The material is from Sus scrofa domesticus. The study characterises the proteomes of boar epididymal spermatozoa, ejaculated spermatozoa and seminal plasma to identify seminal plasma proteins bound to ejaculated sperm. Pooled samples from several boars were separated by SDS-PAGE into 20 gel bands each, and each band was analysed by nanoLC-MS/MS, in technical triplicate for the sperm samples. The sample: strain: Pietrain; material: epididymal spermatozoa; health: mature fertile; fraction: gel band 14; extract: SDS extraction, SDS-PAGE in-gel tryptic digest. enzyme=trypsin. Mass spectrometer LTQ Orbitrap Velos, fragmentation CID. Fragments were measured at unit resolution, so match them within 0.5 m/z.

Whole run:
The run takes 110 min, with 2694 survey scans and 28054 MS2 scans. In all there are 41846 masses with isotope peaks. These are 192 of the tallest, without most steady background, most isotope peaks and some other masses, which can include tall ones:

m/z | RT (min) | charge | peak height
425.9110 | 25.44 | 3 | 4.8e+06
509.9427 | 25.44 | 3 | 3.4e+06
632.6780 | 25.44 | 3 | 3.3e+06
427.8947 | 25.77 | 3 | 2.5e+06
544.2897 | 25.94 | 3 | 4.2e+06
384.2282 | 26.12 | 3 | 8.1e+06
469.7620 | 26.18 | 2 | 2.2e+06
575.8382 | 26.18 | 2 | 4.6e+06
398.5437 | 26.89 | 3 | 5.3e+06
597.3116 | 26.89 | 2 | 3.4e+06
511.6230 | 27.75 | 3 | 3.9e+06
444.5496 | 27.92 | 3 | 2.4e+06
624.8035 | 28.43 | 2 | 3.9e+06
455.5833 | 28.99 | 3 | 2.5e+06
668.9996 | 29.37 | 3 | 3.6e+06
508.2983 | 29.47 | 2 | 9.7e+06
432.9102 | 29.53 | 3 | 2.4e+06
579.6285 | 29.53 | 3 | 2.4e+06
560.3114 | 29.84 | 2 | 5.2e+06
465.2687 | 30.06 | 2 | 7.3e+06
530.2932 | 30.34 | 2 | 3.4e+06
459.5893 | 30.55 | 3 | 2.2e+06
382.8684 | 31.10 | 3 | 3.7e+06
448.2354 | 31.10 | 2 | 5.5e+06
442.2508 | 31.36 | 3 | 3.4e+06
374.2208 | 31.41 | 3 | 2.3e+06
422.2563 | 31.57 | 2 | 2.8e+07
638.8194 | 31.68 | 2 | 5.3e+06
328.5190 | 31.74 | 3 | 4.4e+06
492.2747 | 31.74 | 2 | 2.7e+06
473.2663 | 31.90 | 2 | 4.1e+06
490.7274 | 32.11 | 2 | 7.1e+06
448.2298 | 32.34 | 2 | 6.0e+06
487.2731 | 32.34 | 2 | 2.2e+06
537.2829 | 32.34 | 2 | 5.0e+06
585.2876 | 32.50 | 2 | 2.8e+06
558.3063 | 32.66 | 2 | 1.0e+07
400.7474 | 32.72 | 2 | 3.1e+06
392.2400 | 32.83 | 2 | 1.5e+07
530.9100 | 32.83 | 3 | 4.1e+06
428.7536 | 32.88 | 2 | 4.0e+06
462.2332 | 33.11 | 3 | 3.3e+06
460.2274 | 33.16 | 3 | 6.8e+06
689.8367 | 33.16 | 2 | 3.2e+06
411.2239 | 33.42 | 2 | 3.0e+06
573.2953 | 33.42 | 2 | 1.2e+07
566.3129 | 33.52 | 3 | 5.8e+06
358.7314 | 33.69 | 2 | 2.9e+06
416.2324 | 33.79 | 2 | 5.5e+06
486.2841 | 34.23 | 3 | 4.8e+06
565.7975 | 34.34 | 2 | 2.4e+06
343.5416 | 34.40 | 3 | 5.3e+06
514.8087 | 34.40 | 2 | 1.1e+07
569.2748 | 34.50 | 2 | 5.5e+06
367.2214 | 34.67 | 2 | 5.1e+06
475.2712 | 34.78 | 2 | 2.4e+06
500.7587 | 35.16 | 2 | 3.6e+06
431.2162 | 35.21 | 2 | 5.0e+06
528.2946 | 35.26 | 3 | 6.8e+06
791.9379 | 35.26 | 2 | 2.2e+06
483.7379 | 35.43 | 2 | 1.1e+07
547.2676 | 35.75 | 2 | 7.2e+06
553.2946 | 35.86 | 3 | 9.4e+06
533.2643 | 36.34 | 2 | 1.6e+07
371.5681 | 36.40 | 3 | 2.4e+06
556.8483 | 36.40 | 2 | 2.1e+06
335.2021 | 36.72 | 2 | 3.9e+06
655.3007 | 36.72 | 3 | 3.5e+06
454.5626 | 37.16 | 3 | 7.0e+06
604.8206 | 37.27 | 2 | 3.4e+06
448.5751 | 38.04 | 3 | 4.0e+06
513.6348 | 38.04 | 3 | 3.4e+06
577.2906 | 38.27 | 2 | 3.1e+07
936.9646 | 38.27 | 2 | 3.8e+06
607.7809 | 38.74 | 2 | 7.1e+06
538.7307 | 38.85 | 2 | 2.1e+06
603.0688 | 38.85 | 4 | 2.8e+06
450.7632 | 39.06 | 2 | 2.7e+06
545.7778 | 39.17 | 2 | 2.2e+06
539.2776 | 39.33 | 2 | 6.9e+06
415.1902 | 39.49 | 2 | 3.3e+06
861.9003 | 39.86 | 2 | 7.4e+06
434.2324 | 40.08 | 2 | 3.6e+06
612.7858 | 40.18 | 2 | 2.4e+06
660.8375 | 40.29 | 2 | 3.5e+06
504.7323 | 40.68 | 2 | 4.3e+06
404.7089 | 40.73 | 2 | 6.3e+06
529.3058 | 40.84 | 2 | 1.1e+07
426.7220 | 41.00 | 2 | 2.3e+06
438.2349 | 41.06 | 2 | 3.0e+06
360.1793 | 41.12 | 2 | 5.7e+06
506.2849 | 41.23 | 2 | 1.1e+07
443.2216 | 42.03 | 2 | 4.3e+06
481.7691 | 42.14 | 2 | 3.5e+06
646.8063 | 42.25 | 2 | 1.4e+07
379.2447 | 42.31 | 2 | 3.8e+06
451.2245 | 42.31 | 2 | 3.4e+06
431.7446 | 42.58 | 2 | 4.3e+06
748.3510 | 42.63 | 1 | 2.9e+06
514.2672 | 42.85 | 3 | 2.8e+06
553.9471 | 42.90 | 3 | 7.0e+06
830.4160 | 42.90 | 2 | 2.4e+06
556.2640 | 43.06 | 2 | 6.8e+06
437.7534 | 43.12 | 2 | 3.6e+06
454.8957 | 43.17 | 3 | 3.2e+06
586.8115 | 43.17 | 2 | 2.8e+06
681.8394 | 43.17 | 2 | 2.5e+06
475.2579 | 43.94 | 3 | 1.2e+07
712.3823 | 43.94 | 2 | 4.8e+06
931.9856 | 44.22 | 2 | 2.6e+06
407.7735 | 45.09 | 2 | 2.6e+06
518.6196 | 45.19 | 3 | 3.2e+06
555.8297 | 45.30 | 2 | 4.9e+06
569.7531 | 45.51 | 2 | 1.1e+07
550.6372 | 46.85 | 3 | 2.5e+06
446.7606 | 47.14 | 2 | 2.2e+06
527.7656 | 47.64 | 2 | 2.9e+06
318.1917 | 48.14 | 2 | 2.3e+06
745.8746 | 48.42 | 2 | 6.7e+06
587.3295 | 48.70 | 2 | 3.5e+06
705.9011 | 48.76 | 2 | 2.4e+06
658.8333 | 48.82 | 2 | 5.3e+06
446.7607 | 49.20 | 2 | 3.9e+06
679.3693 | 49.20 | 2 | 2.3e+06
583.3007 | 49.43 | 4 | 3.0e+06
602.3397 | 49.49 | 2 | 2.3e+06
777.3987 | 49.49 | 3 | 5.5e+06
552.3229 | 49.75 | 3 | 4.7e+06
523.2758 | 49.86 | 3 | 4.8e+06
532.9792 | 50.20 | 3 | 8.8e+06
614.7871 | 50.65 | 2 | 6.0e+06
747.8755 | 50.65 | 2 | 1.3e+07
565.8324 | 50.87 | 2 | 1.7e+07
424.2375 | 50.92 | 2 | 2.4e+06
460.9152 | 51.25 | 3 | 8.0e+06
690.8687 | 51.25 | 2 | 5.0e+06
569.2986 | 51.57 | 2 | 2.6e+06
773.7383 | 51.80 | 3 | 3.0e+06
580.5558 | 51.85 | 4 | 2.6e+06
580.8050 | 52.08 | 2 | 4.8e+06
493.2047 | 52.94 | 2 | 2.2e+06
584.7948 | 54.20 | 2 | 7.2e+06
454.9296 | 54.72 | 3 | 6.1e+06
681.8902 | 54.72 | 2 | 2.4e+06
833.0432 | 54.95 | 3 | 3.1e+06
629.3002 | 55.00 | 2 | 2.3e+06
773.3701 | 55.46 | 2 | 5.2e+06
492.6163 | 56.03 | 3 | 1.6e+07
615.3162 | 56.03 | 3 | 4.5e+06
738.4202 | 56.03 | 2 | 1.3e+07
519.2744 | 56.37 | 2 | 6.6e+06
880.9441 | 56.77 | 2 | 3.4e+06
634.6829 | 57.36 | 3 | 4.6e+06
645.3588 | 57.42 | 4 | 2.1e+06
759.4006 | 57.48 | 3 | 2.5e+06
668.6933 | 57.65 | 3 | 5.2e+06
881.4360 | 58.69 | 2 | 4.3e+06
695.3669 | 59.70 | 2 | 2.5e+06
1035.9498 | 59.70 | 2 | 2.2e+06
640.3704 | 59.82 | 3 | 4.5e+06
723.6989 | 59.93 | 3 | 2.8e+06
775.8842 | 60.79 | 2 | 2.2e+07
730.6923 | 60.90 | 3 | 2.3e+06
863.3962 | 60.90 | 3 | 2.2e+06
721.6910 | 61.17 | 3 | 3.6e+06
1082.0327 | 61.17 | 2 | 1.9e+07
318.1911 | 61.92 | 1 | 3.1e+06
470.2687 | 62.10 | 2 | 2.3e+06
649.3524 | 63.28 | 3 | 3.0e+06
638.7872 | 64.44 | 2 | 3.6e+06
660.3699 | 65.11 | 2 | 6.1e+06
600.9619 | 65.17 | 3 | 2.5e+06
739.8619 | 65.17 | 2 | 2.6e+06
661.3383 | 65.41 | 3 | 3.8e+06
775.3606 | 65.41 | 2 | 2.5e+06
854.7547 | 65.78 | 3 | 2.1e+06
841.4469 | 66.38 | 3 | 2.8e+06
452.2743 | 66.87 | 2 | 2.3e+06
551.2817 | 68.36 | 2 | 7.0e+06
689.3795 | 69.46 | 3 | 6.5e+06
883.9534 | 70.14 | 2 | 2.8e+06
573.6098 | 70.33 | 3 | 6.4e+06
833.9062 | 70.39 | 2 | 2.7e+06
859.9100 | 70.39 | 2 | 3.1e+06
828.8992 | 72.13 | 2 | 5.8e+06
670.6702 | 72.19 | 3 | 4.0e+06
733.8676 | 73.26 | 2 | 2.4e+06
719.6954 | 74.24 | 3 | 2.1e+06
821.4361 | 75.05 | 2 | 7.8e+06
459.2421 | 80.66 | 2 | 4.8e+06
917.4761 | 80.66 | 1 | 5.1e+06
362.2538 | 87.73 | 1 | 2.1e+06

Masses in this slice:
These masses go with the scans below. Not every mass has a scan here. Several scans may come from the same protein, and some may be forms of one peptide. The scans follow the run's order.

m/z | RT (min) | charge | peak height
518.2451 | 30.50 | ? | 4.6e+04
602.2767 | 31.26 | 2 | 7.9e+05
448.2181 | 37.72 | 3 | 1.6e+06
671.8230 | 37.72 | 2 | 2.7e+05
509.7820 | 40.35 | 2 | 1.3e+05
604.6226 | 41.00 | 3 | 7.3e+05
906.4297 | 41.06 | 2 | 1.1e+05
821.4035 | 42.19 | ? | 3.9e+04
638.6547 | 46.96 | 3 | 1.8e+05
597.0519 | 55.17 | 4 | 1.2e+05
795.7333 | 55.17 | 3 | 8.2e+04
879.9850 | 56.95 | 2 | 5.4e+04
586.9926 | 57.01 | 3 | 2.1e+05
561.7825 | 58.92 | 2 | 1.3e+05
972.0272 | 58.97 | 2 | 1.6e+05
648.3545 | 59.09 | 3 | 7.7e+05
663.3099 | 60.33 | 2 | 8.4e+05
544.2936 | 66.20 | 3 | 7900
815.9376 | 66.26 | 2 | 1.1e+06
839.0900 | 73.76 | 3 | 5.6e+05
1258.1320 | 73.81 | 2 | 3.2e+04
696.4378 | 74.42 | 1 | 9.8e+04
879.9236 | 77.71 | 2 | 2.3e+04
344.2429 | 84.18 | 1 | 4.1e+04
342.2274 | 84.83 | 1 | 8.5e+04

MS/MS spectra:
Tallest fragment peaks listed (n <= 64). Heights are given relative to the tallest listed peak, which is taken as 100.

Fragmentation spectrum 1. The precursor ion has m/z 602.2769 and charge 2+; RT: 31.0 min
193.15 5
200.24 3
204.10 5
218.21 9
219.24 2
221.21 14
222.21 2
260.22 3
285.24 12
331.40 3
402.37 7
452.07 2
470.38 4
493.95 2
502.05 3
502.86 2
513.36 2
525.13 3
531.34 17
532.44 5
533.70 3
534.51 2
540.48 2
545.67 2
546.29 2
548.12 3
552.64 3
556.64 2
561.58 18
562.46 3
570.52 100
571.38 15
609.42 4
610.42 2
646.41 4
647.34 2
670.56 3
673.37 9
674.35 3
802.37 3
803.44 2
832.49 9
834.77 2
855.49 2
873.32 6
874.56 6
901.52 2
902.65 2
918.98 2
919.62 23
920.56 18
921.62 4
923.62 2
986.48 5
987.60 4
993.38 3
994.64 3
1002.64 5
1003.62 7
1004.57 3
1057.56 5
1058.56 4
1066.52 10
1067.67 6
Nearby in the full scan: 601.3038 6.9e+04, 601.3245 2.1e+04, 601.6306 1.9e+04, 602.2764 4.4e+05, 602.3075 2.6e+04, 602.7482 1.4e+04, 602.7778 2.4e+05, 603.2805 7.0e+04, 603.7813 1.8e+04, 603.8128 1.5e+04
Sequence: HM[+15.9949]SWDEALAK (prob. 0.99)
Peak annotations:
| m/z | ion |
|---|---|
| 919.62 | y8 |
| 531.34 | y5 |
| 285.24 | b2 |
| 1066.52 | y9 |
| 673.37 | b5 |
| 832.49 | y7 |
| 218.21 | y2 |
| 402.37 | y4 |
| 873.32 | b7 |
| 1067.67 | y9 13C |
| 986.48 | b8 |
| 1057.56 | b9 |
| 532.44 | y5 13C |
| 646.41 | y6 |
| 1058.56 | b9 13C |
| 987.60 | b8 13C |
| 802.37 | b6 |
| 674.35 | b5 13C |
| 200.24 | y2-H2O |
| 331.40 | y3 |
| 901.52 | y8-H2O |
| 513.36 | y5-H2O |
| 647.34 | y6 13C |
| 902.65 | y8-H2O 13C |

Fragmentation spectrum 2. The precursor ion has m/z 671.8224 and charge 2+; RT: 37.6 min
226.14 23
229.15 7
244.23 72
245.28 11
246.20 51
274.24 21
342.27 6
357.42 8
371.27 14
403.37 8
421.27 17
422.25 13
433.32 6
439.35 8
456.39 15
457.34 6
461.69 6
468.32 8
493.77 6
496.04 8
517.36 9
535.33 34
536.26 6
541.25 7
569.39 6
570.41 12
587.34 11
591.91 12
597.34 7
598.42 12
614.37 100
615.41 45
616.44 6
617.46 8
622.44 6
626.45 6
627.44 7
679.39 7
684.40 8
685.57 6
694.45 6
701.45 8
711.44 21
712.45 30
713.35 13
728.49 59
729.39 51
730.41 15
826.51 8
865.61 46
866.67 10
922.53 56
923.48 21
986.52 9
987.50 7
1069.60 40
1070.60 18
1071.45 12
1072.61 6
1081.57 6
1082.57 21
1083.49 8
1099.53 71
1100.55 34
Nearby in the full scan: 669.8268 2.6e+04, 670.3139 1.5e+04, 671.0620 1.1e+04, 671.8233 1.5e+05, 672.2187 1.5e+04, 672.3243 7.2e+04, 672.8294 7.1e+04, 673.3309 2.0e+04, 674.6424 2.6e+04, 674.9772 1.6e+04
Sequence: C[+57.0215]LFGHNPC[+57.0215]LPK (prob. 0.99)
Peak annotations:
| m/z | ion |
|---|---|
| 614.37 | y5 |
| 244.23 | y2 |
| 1099.53 | b9 |
| 728.49 | y6 |
| 922.53 | y8 |
| 246.20 | a2 |
| 865.61 | y7 |
| 1069.60 | y9 |
| 535.33 | y9++ |
| 1100.55 | b9 13C |
| 226.14 | y2-H2O |
| 274.24 | b2 |
| 1082.57 | b9-NH3 |
| 923.48 | y8 13C |
| 711.44 | y6-NH3 or b6-H2O |
| 1070.60 | y9 13C |
| 421.27 | b3 |
| 591.91 | y10++ |
| 587.34 | a5 |
| 866.67 | y7 13C |
| 517.36 | y4 |
| 986.52 | b8 |
| 1083.49 | b9-NH3 13C |
| 403.37 | b3-H2O |
| 357.42 | y3 |
| 826.51 | b7 |
| 701.45 | a6 |
| 1081.57 | b9-H2O |
| 493.77 | b8++ |
| 433.32 | y7++ |

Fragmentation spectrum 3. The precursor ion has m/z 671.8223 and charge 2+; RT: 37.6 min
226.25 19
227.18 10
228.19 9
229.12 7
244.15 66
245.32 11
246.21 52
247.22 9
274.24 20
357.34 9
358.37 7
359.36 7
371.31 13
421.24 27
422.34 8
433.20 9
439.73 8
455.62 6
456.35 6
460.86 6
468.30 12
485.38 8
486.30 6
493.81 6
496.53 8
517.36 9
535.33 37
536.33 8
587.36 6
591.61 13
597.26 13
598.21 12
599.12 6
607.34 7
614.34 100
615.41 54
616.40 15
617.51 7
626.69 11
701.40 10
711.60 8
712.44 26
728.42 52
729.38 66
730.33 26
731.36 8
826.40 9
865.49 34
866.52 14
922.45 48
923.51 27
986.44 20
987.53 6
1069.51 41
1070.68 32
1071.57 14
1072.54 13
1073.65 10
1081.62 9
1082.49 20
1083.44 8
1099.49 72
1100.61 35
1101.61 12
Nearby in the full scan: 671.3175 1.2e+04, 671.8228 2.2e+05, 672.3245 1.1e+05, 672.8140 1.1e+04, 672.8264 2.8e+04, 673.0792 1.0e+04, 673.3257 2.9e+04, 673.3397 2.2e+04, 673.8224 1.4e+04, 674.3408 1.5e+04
Same precursor as scan 2 and at about the same time. Recurring here: that scan's y4, y5, y6, y7, y7++, y8, y9 and y9++.
Sequence: C[+57.0215]LFGHNPC[+57.0215]LPK (prob. 0.99)
Peak annotations:
| m/z | ion |
|---|---|
| 614.34 | y5 |
| 1099.49 | b9 |
| 729.38 | b6 |
| 244.15 | y2 |
| 728.42 | y6 |
| 246.21 | a2 |
| 922.45 | y8 |
| 1069.51 | y9 |
| 535.33 | y9++ |
| 1100.61 | b9 13C |
| 865.49 | y7 |
| 1070.68 | y9 13C |
| 421.24 | b3 |
| 923.51 | y8 13C |
| 730.33 | b6 13C |
| 1082.49 | b9-NH3 |
| 274.24 | b2 |
| 986.44 | b8 |
| 226.25 | y2-H2O |
| 866.52 | y7 13C |
| 597.26 | b5-H2O |
| 701.40 | a6 |
| 826.40 | b7 |
| 357.34 | y3 |
| 433.20 | y7++ |
| 517.36 | y4 |
| 422.34 | b3 13C |
| 1083.44 | b9-NH3 13C |
| 493.81 | b8++ |
| 587.36 | a5 |
| 987.53 | b8 13C |

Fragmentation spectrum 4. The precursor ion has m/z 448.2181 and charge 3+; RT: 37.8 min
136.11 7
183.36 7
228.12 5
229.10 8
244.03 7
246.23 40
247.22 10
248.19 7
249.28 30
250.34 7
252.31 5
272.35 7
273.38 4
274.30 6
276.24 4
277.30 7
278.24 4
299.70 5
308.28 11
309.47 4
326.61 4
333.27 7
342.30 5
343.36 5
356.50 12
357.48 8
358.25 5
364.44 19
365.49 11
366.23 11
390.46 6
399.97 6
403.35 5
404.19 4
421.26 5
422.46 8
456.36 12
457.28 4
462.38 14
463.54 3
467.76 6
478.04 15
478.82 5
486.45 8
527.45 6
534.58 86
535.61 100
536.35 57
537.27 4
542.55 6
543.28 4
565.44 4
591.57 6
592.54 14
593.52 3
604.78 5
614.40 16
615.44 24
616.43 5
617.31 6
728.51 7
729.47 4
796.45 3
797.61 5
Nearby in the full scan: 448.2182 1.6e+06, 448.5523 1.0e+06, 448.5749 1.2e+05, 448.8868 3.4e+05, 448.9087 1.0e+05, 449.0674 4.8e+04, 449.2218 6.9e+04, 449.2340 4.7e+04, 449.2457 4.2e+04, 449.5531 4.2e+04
The same neutral mass as scan 2, in a different charge state and at about the same time. Shared peaks include that scan's b2, b3, y5, y6 and y9++.
Sequence: C[+57.0215]LFGHNPC[+57.0215]LPK (prob. 0.99)
Peak annotations:
| m/z | ion |
|---|---|
| 535.61 | y9++ |
| 246.23 | a2 |
| 615.44 | b5 |
| 614.40 | y5 |
| 356.50 | b6-H2O++ or y6-NH3++ |
| 728.51 | y6 |
| 274.30 | b2 |
| 616.43 | b5 13C |
| 421.26 | b3 |

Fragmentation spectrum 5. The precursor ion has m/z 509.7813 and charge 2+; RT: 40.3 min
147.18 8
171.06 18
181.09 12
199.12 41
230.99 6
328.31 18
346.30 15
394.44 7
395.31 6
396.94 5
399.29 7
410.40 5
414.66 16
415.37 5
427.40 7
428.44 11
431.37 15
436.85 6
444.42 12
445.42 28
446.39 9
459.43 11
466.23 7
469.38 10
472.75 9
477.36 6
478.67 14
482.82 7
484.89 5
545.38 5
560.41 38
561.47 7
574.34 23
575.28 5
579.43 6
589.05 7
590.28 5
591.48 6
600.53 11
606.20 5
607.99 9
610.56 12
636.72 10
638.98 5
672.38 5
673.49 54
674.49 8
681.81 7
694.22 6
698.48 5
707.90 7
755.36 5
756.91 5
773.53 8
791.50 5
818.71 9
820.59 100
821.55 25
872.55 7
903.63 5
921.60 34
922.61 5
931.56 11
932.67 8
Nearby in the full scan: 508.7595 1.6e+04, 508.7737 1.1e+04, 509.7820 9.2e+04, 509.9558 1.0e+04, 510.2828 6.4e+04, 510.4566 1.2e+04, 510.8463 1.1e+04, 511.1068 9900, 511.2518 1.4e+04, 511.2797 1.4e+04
Sequence: PTFIDQAVK (prob. 0.99)
Peak annotations:
| m/z | ion |
|---|---|
| 820.59 | y7 |
| 673.49 | y6 |
| 199.12 | b2 |
| 560.41 | y5 |
| 921.60 | y8 |
| 445.42 | y4 |
| 821.55 | y7 13C |
| 574.34 | b5 |
| 171.06 | a2 |
| 328.31 | b3-H2O |
| 346.30 | b3 |
| 431.37 | a4 |
| 428.44 | y4-NH3 |
| 459.43 | b4 |
| 446.39 | y4 13C |
| 674.49 | y6 13C |
| 773.53 | b7 |
| 147.18 | y1 |
| 427.40 | y4-H2O |
| 872.55 | b8 |
| 561.47 | y5 13C |
| 922.61 | y8 13C |
| 903.63 | y8-H2O |
| 575.28 | b5 13C |

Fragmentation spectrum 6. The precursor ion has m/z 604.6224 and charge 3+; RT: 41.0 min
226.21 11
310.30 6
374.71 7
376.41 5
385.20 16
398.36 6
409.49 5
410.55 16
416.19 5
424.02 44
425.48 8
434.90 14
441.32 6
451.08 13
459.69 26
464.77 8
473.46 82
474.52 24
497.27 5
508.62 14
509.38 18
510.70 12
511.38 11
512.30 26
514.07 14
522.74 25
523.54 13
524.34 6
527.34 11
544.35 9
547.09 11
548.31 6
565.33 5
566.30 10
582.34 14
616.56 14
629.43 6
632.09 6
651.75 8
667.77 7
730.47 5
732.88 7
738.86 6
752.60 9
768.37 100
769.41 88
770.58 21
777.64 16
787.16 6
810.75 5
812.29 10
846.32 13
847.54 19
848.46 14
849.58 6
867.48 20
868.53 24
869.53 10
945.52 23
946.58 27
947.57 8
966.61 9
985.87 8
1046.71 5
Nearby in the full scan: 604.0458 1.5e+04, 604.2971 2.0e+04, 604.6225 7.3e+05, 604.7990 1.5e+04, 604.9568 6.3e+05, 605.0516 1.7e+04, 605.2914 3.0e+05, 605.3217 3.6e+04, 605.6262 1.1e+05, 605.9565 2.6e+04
Sequence: VC[+57.0215]GHYTQVVWANSYK (prob. 0.90)
Peak annotations:
| m/z | ion |
|---|---|
| 768.37 | y6 |
| 473.46 | b8++ |
| 424.02 | b7++ |
| 522.74 | b9++ |
| 945.52 | b8 |
| 867.48 | y7 |
| 582.34 | y5 |
| 846.32 | b7 |
| 511.38 | y4 |
| 966.61 | y8 |
| 651.75 | b11++ |
| 310.30 | y2 |
| 565.33 | y5-NH3 |

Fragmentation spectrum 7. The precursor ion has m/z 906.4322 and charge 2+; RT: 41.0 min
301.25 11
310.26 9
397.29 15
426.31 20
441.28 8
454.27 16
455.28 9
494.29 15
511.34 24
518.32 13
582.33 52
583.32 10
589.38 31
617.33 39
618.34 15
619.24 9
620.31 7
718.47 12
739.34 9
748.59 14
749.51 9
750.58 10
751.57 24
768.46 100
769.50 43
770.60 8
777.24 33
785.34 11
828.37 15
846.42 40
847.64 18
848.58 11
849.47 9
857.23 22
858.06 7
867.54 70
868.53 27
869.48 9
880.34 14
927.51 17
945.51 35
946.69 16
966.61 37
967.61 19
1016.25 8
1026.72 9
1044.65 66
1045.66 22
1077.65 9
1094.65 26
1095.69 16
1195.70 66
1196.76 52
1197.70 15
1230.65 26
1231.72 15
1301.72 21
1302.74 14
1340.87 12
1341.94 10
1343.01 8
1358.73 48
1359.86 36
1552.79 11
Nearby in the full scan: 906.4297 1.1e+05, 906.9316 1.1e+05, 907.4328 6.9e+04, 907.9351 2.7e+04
The same neutral mass as scan 6, in a different charge state and at about the same time. Shared peaks include scan 6's b7, b8, y2, y4, y5, y6, y7 and y8.
Sequence: VC[+57.0215]GHYTQVVWANSYK (prob. 0.99)
Peak annotations:
| m/z | ion |
|---|---|
| 768.46 | y6 |
| 867.54 | y7 |
| 1195.70 | y10 |
| 1044.65 | b9 |
| 582.33 | y5 |
| 1196.76 | y10 13C |
| 1358.73 | y11 |
| 769.50 | y6 13C |
| 846.42 | b7 |
| 617.33 | b5 |
| 966.61 | y8 |
| 1359.86 | y11 13C |
| 945.51 | b8 |
| 777.24 | y13++ |
| 589.38 | a5 or y10-H2O++ |
| 868.53 | y7 13C |
| 1094.65 | y9 |
| 1230.65 | b10 |
| 511.34 | y4 |
| 1045.66 | b9 13C |
| 857.23 | y14++ |
| 1301.72 | b11 |
| 426.31 | a4 |
| 967.61 | y8 13C |
| 927.51 | b8-H2O |
| 454.27 | b4 |
| 1095.69 | y9 13C |
| 946.69 | b8 13C |
| 1231.72 | b10 13C |
| 397.29 | y3 |
| 618.34 | b5 13C |
| 494.29 | y4-NH3 |
| 828.37 | b7-H2O |
| 748.59 | y12++ |
| 1302.74 | b11 13C |
| 718.47 | b6 |
| 1552.79 | y13 |
| 583.32 | y5 13C |
| 1077.65 | y9-NH3 |
| 310.26 | y2 |

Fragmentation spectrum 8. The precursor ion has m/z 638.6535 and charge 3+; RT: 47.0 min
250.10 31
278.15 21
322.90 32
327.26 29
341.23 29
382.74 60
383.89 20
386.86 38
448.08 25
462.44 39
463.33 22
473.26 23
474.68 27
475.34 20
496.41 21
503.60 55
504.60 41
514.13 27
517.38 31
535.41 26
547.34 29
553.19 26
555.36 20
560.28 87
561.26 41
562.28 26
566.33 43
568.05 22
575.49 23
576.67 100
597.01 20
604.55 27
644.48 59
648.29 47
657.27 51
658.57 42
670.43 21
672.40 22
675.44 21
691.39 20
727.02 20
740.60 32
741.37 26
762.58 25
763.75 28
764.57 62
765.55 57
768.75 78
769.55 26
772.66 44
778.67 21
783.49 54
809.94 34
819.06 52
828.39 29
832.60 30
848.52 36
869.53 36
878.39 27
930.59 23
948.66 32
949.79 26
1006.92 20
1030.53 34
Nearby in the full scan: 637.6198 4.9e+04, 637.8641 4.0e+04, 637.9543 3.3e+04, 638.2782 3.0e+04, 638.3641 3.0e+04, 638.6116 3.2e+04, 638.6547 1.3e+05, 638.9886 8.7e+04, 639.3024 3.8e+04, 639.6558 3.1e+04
Sequence: NYALLHTESGPSPGPAFR (prob. 0.90)
Peak annotations:
| m/z | ion |
|---|---|
| 644.48 | y6 |
| 783.49 | y15++ |
| 819.06 | y16++ |
| 322.90 | y6++ |
| 250.10 | a2 |
| 828.39 | y8 |
| 547.34 | y5 |
| 473.26 | y4-NH3 |
| 575.49 | b5 |
| 675.44 | b13-H2O++ |
| 670.43 | y13++ |
| 278.15 | b2 |
| 727.02 | y14++ |

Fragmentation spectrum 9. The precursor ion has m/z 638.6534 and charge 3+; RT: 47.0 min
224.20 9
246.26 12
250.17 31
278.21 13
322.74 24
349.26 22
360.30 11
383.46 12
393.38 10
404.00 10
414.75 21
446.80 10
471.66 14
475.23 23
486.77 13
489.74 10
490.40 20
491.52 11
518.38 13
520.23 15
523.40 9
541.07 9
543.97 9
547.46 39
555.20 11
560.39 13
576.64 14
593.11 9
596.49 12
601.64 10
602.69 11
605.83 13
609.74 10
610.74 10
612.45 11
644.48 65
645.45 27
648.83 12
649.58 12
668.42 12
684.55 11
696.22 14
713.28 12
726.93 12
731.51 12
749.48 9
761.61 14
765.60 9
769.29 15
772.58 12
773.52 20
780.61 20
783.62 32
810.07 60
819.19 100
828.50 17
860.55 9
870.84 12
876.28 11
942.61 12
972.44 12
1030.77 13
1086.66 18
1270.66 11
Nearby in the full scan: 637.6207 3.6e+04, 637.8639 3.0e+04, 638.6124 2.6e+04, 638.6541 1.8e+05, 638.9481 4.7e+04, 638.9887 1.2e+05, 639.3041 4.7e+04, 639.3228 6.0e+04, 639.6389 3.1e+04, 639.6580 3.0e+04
The same precursor as scan 8 and at about the same time. Recurring here: scan 8's b2, y5, y6, y6++, y8, y14++, y15++ and y16++.
Sequence: NYALLHTESGPSPGPAFR (prob. 0.99)
Peak annotations:
| m/z | ion |
|---|---|
| 819.19 | y16++ |
| 644.48 | y6 |
| 810.07 | y16-H2O++ |
| 547.46 | y5 |
| 783.62 | y15++ |
| 250.17 | a2 |
| 645.45 | y6 13C |
| 322.74 | y6++ |
| 349.26 | b3 |
| 490.40 | y4 |
| 1086.66 | b10 |
| 828.50 | y8 |
| 761.61 | b15++ |
| 278.21 | b2 |
| 486.77 | y10++ |
| 870.84 | b17++ |
| 942.61 | b8 |
| 731.51 | y7 |
| 726.93 | y14++ |
| 713.28 | b14++ |
| 684.55 | b13++ |
| 1270.66 | b12 |
| 393.38 | y3 |
| 543.97 | b10++ |

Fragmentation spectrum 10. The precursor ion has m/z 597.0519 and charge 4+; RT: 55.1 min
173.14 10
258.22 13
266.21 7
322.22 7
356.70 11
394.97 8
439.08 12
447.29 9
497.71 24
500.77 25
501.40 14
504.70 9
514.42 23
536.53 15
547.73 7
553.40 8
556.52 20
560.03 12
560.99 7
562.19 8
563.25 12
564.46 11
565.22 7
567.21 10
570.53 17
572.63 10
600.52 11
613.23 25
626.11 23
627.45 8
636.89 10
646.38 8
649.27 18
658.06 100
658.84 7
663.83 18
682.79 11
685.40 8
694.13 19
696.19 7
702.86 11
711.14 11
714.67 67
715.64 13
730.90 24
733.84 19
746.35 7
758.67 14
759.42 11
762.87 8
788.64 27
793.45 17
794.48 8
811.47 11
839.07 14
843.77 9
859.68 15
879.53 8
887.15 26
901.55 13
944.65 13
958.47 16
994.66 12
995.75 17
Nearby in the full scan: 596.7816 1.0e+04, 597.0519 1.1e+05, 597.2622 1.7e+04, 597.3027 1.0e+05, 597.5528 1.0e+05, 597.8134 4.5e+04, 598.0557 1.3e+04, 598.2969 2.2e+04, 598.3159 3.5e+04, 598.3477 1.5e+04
Sequence: VPSITDPTFIDQAVKAHNEM[+15.9949]R (prob. 0.99)
Peak annotations:
| m/z | ion |
|---|---|
| 658.06 | y11++ or b12++ |
| 714.67 | y12++ |
| 887.15 | y15++ |
| 500.77 | y8++ |
| 613.23 | b6 |
| 793.45 | b8-H2O |
| 958.47 | b9 |
| 536.53 | b10++ or y9++ |
| 944.65 | y16++ |
| 901.55 | y7 |
| 811.47 | b8 |
| 600.52 | y10++ |
| 794.48 | b8-H2O 13C |
| 322.22 | y2 |
| 266.21 | b3-H2O |

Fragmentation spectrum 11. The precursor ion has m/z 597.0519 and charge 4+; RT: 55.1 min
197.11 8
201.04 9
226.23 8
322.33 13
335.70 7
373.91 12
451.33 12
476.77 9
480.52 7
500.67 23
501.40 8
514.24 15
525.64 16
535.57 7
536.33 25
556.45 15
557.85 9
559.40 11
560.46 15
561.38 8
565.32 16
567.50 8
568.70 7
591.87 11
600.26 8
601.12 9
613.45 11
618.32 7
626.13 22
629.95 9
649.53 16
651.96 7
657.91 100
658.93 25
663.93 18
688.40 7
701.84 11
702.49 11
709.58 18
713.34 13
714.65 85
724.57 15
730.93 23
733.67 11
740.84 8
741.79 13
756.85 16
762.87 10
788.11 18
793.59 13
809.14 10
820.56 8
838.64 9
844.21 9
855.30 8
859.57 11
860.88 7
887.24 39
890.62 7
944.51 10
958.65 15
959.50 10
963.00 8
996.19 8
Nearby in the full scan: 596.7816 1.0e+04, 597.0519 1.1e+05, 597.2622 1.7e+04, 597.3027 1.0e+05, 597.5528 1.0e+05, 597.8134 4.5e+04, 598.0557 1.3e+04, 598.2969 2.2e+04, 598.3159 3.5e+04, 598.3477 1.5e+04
The same precursor as scan 10 and at about the same time. Recurring here: that scan's b6, b9, y2, y10++, y12++, y15++ and y16++.
Sequence: VPSITDPTFIDQAVKAHNEM[+15.9949]R (prob. 0.99)
Peak annotations:
| m/z | ion |
|---|---|
| 657.91 | y11++ or b12++ |
| 714.65 | y12++ |
| 887.24 | y15++ |
| 536.33 | b10++ or y9++ |
| 788.11 | y13++ |
| 663.93 | y17+++ |
| 565.32 | y4 |
| 958.65 | b9 |
| 322.33 | y2 |
| 793.59 | b8-H2O |
| 451.33 | y3 |
| 613.45 | b6 |
| 702.49 | y5 |
| 959.50 | b9 13C |
| 944.51 | y16++ |
| 838.64 | y14++ |
| 600.26 | y10++ |
| 197.11 | b2 |
| 226.23 | y3++ |

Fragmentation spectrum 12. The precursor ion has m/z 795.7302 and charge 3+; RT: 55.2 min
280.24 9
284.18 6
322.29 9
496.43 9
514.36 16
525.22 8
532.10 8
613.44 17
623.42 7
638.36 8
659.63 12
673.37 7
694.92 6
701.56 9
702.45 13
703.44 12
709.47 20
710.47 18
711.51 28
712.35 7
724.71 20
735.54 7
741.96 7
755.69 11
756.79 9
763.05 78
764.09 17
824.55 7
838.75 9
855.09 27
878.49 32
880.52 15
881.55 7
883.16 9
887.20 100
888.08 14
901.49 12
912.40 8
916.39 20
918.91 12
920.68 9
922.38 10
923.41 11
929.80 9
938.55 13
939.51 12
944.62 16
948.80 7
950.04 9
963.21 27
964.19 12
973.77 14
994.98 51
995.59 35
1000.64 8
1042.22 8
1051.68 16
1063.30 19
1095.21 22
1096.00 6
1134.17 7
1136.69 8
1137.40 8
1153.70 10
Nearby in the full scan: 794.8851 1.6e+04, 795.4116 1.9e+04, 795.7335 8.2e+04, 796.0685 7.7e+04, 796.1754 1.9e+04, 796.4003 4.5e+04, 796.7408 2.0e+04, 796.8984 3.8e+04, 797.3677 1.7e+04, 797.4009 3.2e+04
Same neutral mass as scan 10, in a different charge state and at about the same time. Shared peaks include that scan's b6, y2, y7, y15++ and y16++.
Sequence: VPSITDPTFIDQAVKAHNEM[+15.9949]R (prob. 0.98)
Peak annotations:
| m/z | ion |
|---|---|
| 887.20 | y15++ |
| 763.05 | y20+++ |
| 994.98 | y17++ |
| 1095.21 | y19++ |
| 613.44 | b6 |
| 944.62 | y16++ |
| 1051.68 | y18++ |
| 702.45 | y5 |
| 901.49 | y7 |
| 838.75 | y14++ |
| 701.56 | y18+++ |
| 322.29 | y2 |
| 1000.64 | y8 |
| 284.18 | b3 |

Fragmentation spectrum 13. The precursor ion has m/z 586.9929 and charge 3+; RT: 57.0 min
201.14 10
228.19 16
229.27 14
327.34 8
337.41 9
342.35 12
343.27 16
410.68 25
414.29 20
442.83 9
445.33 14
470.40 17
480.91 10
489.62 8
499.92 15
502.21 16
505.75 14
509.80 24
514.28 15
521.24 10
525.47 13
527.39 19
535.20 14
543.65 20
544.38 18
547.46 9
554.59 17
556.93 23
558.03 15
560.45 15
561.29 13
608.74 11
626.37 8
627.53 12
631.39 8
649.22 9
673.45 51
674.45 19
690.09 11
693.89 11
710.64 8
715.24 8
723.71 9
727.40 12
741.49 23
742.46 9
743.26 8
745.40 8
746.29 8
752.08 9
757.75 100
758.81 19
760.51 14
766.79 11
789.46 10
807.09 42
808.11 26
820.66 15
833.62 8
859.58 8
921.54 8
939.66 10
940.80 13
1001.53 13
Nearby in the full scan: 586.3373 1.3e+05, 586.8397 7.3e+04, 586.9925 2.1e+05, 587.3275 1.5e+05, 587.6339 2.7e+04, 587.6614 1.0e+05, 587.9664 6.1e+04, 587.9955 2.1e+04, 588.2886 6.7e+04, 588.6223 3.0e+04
Relative to scan 5, this peptide measures about 740.41 Da heavier. Shared peaks include scan 5's y4, y5, y6 and y7. Shifted by that mass: scan 5's b2 to 939.66 (b9 here).
Sequence: KVPSITDPTFIDQAVK (prob. 0.99)
Peak annotations:
| m/z | ion |
|---|---|
| 757.75 | b14++ |
| 673.45 | y6 |
| 807.09 | b15++ |
| 509.80 | y9++ |
| 741.49 | b7 |
| 470.40 | b9++ |
| 228.19 | b2 |
| 560.45 | y5 |
| 820.66 | y7 |
| 445.33 | y4 |
| 525.47 | b5 |
| 766.79 | y14++ |
| 939.66 | b9 |
| 742.46 | b7 13C |
| 337.41 | y6++ |
| 626.37 | b6 |

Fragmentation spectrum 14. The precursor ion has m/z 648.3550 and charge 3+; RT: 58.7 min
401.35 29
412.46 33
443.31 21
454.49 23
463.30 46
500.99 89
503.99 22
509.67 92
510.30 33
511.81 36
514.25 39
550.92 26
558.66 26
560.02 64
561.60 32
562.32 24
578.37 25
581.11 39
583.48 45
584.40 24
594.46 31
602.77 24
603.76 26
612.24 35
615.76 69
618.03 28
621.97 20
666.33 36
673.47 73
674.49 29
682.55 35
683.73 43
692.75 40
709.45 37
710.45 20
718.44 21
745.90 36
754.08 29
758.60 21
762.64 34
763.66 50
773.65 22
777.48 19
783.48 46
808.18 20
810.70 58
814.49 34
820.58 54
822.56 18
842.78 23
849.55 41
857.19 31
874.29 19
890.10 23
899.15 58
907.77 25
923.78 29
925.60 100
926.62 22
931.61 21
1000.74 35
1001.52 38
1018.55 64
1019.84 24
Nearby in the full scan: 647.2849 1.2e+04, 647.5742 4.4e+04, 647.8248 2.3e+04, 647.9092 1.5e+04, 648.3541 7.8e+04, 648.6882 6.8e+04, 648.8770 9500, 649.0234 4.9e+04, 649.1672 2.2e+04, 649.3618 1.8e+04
Against scan 13, this peptide measures about 184.09 Da heavier. Recurring here: that scan's y6 and y7. Moved by the same mass, divided by the ion's charge: scan 13's b2 to 412.46 (b4 here), b5 to 709.45 (b7 here), b6 to 810.70 (b8 here), b7 to 925.60 (b9 here), b9++ to 562.32 (b11++ here).
Sequence: SPKVPSITDPTFIDQAVK (prob. 0.99)
Peak annotations:
| m/z | ion |
|---|---|
| 925.60 | b9 |
| 673.47 | y6 |
| 1018.55 | y9 |
| 810.70 | b8 |
| 899.15 | b17++ |
| 820.58 | y7 |
| 463.30 | b9++ |
| 849.55 | b16++ |
| 692.75 | b13++ |
| 709.45 | b7 |
| 511.81 | b10++ |
| 412.46 | b4 |
| 618.03 | y11++ |
| 578.37 | b6-H2O |
| 562.32 | b11++ |
| 890.10 | b17-H2O++ |
| 454.49 | b9-H2O++ |
| 926.62 | b9 13C |
| 710.45 | b7 13C |

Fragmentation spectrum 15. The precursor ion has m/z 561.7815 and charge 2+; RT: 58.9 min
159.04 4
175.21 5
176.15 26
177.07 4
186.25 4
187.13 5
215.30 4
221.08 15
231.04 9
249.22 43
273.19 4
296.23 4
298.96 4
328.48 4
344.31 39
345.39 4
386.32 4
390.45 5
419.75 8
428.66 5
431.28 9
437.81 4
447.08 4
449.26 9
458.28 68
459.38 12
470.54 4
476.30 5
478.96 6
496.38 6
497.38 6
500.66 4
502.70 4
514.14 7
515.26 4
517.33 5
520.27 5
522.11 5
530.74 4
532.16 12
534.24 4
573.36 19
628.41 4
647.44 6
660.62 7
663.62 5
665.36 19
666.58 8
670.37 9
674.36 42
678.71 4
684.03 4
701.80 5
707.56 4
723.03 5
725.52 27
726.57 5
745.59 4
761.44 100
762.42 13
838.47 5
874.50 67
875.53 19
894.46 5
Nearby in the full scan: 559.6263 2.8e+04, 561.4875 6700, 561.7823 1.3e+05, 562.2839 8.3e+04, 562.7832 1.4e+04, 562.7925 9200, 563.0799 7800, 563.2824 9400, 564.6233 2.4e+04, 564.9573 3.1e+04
Sequence: FTISTDPWR (prob. 0.99)
Peak annotations:
| m/z | ion |
|---|---|
| 761.44 | y6 |
| 458.28 | y3 |
| 874.50 | y7 |
| 249.22 | b2 |
| 674.36 | y5 |
| 344.31 | b3-H2O |
| 875.53 | y7 13C |
| 665.36 | b6 |
| 573.36 | y4 |
| 221.08 | a2 |
| 762.42 | b7 |
| 459.38 | y3 13C |
| 449.26 | b4 |
| 231.04 | b2-H2O |
| 431.28 | b4-H2O |
| 647.44 | b6-H2O |
| 175.21 | y1 |
| 437.81 | y7++ |

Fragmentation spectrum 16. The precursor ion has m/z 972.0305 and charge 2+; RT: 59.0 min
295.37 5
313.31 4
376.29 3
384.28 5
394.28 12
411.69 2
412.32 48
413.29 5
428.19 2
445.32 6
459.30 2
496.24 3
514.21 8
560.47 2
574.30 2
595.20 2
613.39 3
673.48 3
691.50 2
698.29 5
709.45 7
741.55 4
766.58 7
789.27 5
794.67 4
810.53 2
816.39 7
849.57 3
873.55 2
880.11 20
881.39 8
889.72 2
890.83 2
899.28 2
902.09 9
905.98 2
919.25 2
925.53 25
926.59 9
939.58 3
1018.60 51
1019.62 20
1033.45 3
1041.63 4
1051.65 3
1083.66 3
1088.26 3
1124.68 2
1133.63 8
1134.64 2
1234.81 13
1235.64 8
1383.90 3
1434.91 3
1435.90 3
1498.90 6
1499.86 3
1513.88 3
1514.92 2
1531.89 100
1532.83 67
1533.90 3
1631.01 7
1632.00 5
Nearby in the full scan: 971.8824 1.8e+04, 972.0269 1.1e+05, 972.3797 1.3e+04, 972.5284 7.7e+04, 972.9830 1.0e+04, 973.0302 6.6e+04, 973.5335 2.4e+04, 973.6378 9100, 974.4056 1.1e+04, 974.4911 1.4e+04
Same neutral mass as scan 14, at another charge and at about the same time. The peaks in common include scan 14's b4, b7, b8, b9, y6 and y9.
Sequence: SPKVPSITDPTFIDQAVK (prob. 0.99)
Peak annotations:
| m/z | ion |
|---|---|
| 1531.89 | y14 |
| 1532.83 | y14 13C |
| 1018.60 | y9 |
| 412.32 | b4 |
| 925.53 | b9 |
| 1019.62 | y9 13C |
| 880.11 | y16++ |
| 1234.81 | y11 |
| 394.28 | b4-H2O |
| 926.59 | b9 13C |
| 1235.64 | y11 13C |
| 1133.63 | y10 |
| 709.45 | b7 |
| 1631.01 | y15 |
| 766.58 | y14++ |
| 1498.90 | b14 |
| 445.32 | y4 |
| 413.29 | b4 13C |
| 295.37 | b3-H2O |
| 1632.00 | y15 13C |
| 384.28 | a4 |
| 313.31 | b3 |
| 1513.88 | y14-H2O |
| 1383.90 | b13 |
| 673.48 | y6 |
| 1499.86 | b14 13C |
| 1434.91 | y13 |
| 810.53 | b8 |
| 560.47 | y5 |
| 691.50 | b7-H2O |
| 1134.64 | y10 13C |

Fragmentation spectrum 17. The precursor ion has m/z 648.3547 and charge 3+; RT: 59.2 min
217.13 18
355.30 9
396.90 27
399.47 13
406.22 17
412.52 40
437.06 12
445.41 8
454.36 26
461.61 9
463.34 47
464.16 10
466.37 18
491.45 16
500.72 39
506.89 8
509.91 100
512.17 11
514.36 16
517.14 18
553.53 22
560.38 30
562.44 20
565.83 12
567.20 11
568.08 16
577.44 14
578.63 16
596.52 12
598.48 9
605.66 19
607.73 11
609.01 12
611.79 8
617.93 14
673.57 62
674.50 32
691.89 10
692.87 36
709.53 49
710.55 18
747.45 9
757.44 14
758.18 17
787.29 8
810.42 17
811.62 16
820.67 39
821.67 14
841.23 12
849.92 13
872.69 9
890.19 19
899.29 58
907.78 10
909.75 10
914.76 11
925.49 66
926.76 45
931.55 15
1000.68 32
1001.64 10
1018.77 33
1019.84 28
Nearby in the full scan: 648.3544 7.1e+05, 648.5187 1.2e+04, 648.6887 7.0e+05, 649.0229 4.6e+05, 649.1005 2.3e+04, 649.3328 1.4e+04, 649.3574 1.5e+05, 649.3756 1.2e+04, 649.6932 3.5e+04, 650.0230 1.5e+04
The same precursor as scan 14 and at about the same time. Recurring here: scan 14's b11++, b13++, b16++, b17++, y6, y7, y9 and y11++.
Sequence: SPKVPSITDPTFIDQAVK (prob. 0.99)
Peak annotations:
| m/z | ion |
|---|---|
| 509.91 | y9++ |
| 925.49 | b9 |
| 673.57 | y6 |
| 899.29 | b17++ |
| 709.53 | b7 |
| 463.34 | b9++ |
| 412.52 | b4 |
| 820.67 | y7 |
| 692.87 | b13++ |
| 1018.77 | y9 |
| 560.38 | y5 |
| 562.44 | b11++ |
| 710.55 | b7 13C |
| 491.45 | b5-H2O |
| 821.67 | y7 13C |
| 617.93 | y11++ |
| 849.92 | b16++ |
| 596.52 | b6 |
| 512.17 | b10++ |
| 461.61 | y8++ |
| 445.41 | y4 |

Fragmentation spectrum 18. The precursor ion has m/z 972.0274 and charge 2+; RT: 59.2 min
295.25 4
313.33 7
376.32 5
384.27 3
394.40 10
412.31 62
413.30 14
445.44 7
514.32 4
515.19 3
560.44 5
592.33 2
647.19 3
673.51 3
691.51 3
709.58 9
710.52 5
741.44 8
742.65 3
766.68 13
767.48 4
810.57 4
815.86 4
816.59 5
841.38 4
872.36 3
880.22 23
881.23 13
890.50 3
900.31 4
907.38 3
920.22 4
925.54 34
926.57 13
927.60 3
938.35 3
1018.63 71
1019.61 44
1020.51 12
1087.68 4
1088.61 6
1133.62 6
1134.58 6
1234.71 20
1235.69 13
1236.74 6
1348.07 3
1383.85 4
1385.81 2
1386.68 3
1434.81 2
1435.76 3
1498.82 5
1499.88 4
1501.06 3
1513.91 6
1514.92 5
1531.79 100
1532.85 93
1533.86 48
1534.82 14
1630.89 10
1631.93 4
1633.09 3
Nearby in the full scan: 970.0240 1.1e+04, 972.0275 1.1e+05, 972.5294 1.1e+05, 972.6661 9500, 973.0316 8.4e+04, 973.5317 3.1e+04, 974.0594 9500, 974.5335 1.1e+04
The same neutral mass as scan 17, at another charge and at about the same time. The peaks in common include that scan's b4, b7, b9, y4, y5, y6 and y9.
Sequence: SPKVPSITDPTFIDQAVK (prob. 0.99)
Peak annotations:
| m/z | ion |
|---|---|
| 1531.79 | y14 |
| 1532.85 | y14 13C |
| 1018.63 | y9 |
| 412.31 | b4 |
| 1019.61 | y9 13C |
| 925.54 | b9 |
| 880.22 | y16++ |
| 1234.71 | y11 |
| 413.30 | b4 13C |
| 926.57 | b9 13C |
| 1235.69 | y11 13C |
| 766.68 | y14++ |
| 394.40 | b4-H2O |
| 1630.89 | y15 |
| 709.58 | b7 |
| 445.44 | y4 |
| 313.33 | b3 |
| 1513.91 | y14-H2O |
| 1133.62 | y10 |
| 710.52 | b7 13C |
| 560.44 | y5 |
| 1498.82 | b14 |
| 1631.93 | y15 13C |
| 295.25 | b3-H2O |
| 810.57 | b8 |
| 1383.85 | b13 |
| 1499.88 | b14 13C |
| 384.27 | a4 |
| 691.51 | b7-H2O |
| 673.51 | y6 |
| 1434.81 | y13 |

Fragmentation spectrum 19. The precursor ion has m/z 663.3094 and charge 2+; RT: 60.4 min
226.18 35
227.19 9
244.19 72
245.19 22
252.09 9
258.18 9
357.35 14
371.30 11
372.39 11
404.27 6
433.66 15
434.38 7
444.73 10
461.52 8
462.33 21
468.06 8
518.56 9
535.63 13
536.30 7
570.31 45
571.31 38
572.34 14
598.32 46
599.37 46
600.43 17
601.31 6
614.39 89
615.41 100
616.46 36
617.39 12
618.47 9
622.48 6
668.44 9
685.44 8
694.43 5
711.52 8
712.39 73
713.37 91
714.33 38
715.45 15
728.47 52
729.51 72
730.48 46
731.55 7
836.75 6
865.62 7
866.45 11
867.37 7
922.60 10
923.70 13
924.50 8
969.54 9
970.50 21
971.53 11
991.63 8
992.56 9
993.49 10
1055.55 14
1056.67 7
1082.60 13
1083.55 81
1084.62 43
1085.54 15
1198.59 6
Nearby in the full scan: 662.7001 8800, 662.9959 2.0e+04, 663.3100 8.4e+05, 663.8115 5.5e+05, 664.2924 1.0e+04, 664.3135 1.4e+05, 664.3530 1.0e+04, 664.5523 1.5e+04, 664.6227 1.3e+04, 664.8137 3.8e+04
Against scan 3, the neutral mass is about 17.03 Da lighter. Shared peaks include scan 3's y2, y3, y5, y6, y7, y8 and y9++. Moved by the same mass: scan 3's b3 to 404.27, b6 to 712.39, b8 to 969.54, b9 to 1082.60.
Sequence: C[+39.9949]LFGHNPC[+57.0215]LPK (prob. 0.75)
Peak annotations:
| m/z | ion |
|---|---|
| 614.39 | y5 |
| 712.39 | b6 |
| 244.19 | y2 |
| 728.47 | y6 |
| 598.32 | b5 |
| 226.18 | y2-H2O |
| 357.35 | y3 |
| 1082.60 | b9 |
| 535.63 | y9++ |
| 922.60 | y8 |
| 969.54 | b8 |
| 711.52 | y6-NH3 |
| 865.62 | y7 |
| 404.27 | b3 |
| 694.43 | b6-H2O |

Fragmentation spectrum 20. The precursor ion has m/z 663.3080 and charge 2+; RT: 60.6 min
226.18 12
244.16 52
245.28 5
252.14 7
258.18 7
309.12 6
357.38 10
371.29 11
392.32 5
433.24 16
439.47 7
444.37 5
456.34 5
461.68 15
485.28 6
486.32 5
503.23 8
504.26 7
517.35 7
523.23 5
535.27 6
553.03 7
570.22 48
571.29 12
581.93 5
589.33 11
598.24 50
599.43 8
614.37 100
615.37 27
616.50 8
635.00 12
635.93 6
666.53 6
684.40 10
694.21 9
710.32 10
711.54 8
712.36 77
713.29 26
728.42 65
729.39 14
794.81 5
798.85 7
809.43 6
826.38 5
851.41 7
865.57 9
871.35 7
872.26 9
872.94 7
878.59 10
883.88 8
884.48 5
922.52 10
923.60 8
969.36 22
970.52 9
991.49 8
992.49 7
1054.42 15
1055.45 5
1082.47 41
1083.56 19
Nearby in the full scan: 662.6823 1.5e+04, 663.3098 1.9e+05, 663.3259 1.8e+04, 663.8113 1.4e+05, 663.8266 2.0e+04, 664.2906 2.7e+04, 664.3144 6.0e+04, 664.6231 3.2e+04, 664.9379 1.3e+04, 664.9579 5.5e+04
Against scan 3, this peptide measures about 17.03 Da lighter. The peaks in common include scan 3's y2, y3, y4, y5, y6, y7, y8 and y9++. Moved by the same mass: scan 3's b6 to 712.36, b7 to 809.43, b8 to 969.36, b9 to 1082.47.
Sequence: C[+39.9949]LFGHNPC[+57.0215]LPK (prob. 0.75)
Peak annotations:
| m/z | ion |
|---|---|
| 614.37 | y5 |
| 712.36 | b6 |
| 728.42 | y6 |
| 244.16 | y2 |
| 598.24 | b5 |
| 1082.47 | b9 |
| 615.37 | y5 13C |
| 713.29 | b6 13C |
| 969.36 | b8 |
| 1083.56 | b9 13C |
| 433.24 | a4 or y7++ |
| 461.68 | y8++ |
| 729.39 | y6 13C |
| 226.18 | y2-H2O |
| 357.38 | y3 |
| 922.52 | y8 |
| 694.21 | b6-H2O |
| 970.52 | b8 13C |
| 865.57 | y7 |
| 599.43 | b5 13C |
| 517.35 | y4 |
| 809.43 | b7 |
| 535.27 | y9++ |

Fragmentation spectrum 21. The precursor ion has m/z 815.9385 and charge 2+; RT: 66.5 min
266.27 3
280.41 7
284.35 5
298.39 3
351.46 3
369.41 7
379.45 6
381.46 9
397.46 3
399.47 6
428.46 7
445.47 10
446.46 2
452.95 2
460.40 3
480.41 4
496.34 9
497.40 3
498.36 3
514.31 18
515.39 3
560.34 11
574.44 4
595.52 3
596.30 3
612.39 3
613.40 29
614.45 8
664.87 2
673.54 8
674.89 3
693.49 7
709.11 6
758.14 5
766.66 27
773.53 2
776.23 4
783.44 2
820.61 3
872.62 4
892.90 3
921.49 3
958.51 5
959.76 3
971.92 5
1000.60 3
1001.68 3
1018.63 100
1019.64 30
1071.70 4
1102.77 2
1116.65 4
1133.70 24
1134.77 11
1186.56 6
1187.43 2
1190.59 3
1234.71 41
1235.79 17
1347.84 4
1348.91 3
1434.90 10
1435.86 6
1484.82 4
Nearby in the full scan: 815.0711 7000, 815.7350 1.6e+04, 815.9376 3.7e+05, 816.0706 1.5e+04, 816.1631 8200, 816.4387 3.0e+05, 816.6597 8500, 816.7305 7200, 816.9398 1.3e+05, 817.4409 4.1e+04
Against scan 13, the neutral mass is about 128.09 Da lighter. The peaks in common include scan 13's y4, y5, y6, y7 and y14++. Shifted by that mass: that scan's b5 to 397.46 (b4 here), b6 to 498.36 (b5 here), b7 to 613.40 (b6 here).
Sequence: VPSITDPTFIDQAVK (prob. 0.99)
Peak annotations:
| m/z | ion |
|---|---|
| 1018.63 | y9 |
| 1234.71 | y11 |
| 1019.64 | y9 13C |
| 613.40 | b6 |
| 766.66 | y14++ |
| 1133.70 | y10 |
| 1235.79 | y11 13C |
| 560.34 | y5 |
| 1134.77 | y10 13C |
| 445.47 | y4 |
| 1434.90 | y13 |
| 673.54 | y6 |
| 614.45 | b6 13C |
| 369.41 | a4 |
| 1186.56 | b11 |
| 379.45 | b4-H2O |
| 1435.86 | y13 13C |
| 284.35 | b3 |
| 958.51 | b9 |
| 1347.84 | y12 |
| 1071.70 | b10 |
| 480.41 | b5-H2O |
| 1484.82 | b14 |
| 1116.65 | y10-NH3 |
| 921.49 | y8 |
| 820.61 | y7 |
| 1000.60 | y9-H2O |
| 397.46 | b4 |
| 498.36 | b5 |
| 595.52 | b6-H2O |
| 1348.91 | y12 13C |
| 266.27 | b3-H2O |
| 446.46 | y4 13C |
| 1187.43 | b11 13C |

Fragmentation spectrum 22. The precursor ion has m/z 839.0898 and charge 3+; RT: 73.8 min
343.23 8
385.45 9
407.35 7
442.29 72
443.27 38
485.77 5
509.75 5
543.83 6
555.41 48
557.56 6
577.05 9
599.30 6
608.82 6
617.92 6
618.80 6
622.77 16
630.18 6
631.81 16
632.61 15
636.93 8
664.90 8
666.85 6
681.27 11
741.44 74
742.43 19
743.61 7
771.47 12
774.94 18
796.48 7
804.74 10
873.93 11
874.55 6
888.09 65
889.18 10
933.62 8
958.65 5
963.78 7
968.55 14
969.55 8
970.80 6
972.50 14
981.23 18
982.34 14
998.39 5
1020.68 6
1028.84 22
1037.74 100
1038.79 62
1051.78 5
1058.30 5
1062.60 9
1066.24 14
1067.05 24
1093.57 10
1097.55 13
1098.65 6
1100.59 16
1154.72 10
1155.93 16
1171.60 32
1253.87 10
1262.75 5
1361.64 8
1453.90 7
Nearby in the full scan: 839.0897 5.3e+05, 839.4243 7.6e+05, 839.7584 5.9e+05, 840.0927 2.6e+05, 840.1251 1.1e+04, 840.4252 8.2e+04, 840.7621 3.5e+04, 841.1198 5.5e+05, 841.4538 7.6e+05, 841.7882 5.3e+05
Sequence: SLQC[+57.0215]HPTFQYVGENIWLGPLR (prob. 0.99)
Peak annotations:
| m/z | ion |
|---|---|
| 1037.74 | b17++ |
| 741.44 | y6 |
| 442.29 | y4 |
| 888.09 | b15++ |
| 555.41 | y5 |
| 742.43 | y6 13C |
| 981.23 | b16++ |
| 622.77 | b10-H2O++ |
| 631.81 | b10++ |
| 968.55 | y8 |
| 1066.24 | b18++ |
| 1097.55 | y9 |
| 681.27 | b11++ |
| 1154.72 | y10 |
| 1361.64 | b11 |
| 969.55 | y8 13C |
| 1098.65 | y9 13C |

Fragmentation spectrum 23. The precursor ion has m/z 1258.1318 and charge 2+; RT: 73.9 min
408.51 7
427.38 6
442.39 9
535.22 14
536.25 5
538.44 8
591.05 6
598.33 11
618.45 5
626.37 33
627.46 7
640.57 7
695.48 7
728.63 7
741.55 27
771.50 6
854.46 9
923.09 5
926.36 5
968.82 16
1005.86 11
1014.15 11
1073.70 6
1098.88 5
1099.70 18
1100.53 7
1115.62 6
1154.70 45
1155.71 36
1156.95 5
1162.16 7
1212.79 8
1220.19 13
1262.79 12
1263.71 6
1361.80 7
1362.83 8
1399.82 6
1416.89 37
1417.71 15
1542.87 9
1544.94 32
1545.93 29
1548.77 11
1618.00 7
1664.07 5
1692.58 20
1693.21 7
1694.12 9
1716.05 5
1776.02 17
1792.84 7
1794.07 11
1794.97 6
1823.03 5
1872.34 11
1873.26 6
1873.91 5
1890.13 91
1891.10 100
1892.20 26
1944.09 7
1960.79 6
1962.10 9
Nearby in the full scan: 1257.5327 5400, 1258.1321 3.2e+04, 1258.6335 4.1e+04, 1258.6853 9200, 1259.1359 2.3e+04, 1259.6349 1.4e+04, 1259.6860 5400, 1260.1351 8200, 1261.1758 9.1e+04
Same neutral mass as scan 22, at another charge and at about the same time. Recurring here: that scan's b11, y4, y6, y8 and y10.
Sequence: SLQC[+57.0215]HPTFQYVGENIWLGPLR (prob. 0.99)
Peak annotations:
| m/z | ion |
|---|---|
| 1891.10 | y16 13C |
| 1890.13 | y16 |
| 1154.70 | y10 |
| 1416.89 | y12 |
| 1155.71 | y10 13C |
| 626.37 | b5 |
| 1544.94 | y13 |
| 1545.93 | y13 13C |
| 741.55 | y6 |
| 1099.70 | b9 |
| 1776.02 | y15-NH3 |
| 968.82 | y8 |
| 1417.71 | y12 13C |
| 1262.79 | b10 |
| 598.33 | a5 |
| 1014.15 | y17++ |
| 442.39 | y4 |
| 854.46 | y7 |
| 538.44 | y5-NH3 |
| 1361.80 | b11 |
| 695.48 | a6 |
| 1944.09 | b16-NH3 |
| 1100.53 | b9 13C |
| 1263.71 | b10 13C |
| 1399.82 | y12-NH3 |
| 618.45 | y11-H2O++ |

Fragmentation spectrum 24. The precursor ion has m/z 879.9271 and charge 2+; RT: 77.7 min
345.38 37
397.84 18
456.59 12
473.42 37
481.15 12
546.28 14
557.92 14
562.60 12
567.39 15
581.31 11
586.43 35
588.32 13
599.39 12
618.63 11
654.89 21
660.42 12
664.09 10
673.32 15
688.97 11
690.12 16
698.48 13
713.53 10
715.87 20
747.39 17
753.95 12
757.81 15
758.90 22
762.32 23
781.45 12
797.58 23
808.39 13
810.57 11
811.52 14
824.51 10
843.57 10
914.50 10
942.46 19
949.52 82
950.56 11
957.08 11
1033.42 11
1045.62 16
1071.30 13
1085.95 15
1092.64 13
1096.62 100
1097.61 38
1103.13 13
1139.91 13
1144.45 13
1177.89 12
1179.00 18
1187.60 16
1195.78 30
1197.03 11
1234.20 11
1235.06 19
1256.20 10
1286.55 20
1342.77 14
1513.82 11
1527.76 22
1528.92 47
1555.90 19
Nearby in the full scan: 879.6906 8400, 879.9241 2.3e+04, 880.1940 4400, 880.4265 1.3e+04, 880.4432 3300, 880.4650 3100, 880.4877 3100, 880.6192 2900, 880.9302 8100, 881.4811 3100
Sequence: TDISM[+15.9949]VFSM[+15.9949]ELQLGR (prob. 0.99)
Peak annotations:
| m/z | ion |
|---|---|
| 1096.62 | y9 |
| 949.52 | y8 |
| 1097.61 | y9 13C |
| 473.42 | y4 |
| 345.38 | y3 |
| 586.43 | y5 |
| 1195.78 | y10 |
| 1527.76 | b13 |
| 1286.55 | b11 |
| 546.28 | b5-H2O |
| 1342.77 | y11 |
| 698.48 | y6-NH3 |
| 950.56 | y8 13C |
| 810.57 | b7 |

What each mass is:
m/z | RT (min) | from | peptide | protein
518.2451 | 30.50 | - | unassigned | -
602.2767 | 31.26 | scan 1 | HM[+15.9949]SWDEALAK | SCP domain-containing protein (A0A8D1TJR6)
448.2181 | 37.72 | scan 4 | C[+57.0215]LFGHNPC[+57.0215]LPK | SCP domain-containing protein (A0A8D1TJR6)
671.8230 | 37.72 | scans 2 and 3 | C[+57.0215]LFGHNPC[+57.0215]LPK | SCP domain-containing protein (A0A8D1TJR6)
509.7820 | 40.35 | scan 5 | PTFIDQAVK | SCP domain-containing protein (A0A8D1TJR6)
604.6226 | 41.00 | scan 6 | VC[+57.0215]GHYTQVVWANSYK | SCP domain-containing protein (A0A8D1TJR6)
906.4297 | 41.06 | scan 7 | VC[+57.0215]GHYTQVVWANSYK | SCP domain-containing protein (A0A8D1TJR6)
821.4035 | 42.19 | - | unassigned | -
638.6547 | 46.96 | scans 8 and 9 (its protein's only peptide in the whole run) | NYALLHTESGPSPGPAFR | PTGDS (rests on one peptide)
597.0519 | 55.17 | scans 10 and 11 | VPSITDPTFIDQAVKAHNEM[+15.9949]R | SCP domain-containing protein (A0A8D1TJR6)
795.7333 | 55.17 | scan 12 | VPSITDPTFIDQAVKAHNEM[+15.9949]R | SCP domain-containing protein (A0A8D1TJR6)
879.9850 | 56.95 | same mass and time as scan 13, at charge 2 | KVPSITDPTFIDQAVK | SCP domain-containing protein (A0A8D1TJR6)
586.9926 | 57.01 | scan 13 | KVPSITDPTFIDQAVK | SCP domain-containing protein (A0A8D1TJR6)
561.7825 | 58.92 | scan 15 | FTISTDPWR | Cystatin 9 like (A0A4X1V144)
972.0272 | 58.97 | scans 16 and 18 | SPKVPSITDPTFIDQAVK | SCP domain-containing protein (A0A8D1TJR6)
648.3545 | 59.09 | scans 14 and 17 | SPKVPSITDPTFIDQAVK | SCP domain-containing protein (A0A8D1TJR6)
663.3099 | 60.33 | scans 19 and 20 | C[+39.9949]LFGHNPC[+57.0215]LPK (uncertain) | SCP domain-containing protein (A0A8D1TJR6), if the peptide is right
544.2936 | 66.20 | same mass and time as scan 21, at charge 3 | VPSITDPTFIDQAVK | SCP domain-containing protein (A0A8D1TJR6)
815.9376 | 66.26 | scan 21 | VPSITDPTFIDQAVK | SCP domain-containing protein (A0A8D1TJR6)
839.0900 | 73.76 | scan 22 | SLQC[+57.0215]HPTFQYVGENIWLGPLR | SCP domain-containing protein (A0A8D1TJR6)
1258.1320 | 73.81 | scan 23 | SLQC[+57.0215]HPTFQYVGENIWLGPLR | SCP domain-containing protein (A0A8D1TJR6)
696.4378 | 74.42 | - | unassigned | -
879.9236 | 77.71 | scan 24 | TDISM[+15.9949]VFSM[+15.9949]ELQLGR | Cystatin 9 like (A0A4X1V144)
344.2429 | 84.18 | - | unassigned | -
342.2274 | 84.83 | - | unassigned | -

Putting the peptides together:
- Scans 1, 2, 3, 4, 5, 6, 7, 10, 11, 12, 13, 14, 16, 17, 18, 21, 22 and 23: 9 peptides of SCP domain-containing protein (A0A8D1TJR6). These scans cover residues 23-46, 58-67, 76-107 and 135-149 of its 248 residues. Scans 19 and 20 may belong here too.
- Scans 15 and 24: 2 peptides of Cystatin 9 like (LOC100516302, A0A4X1V144). These scans cover residues 83-97 and 126-134 of its 149 residues.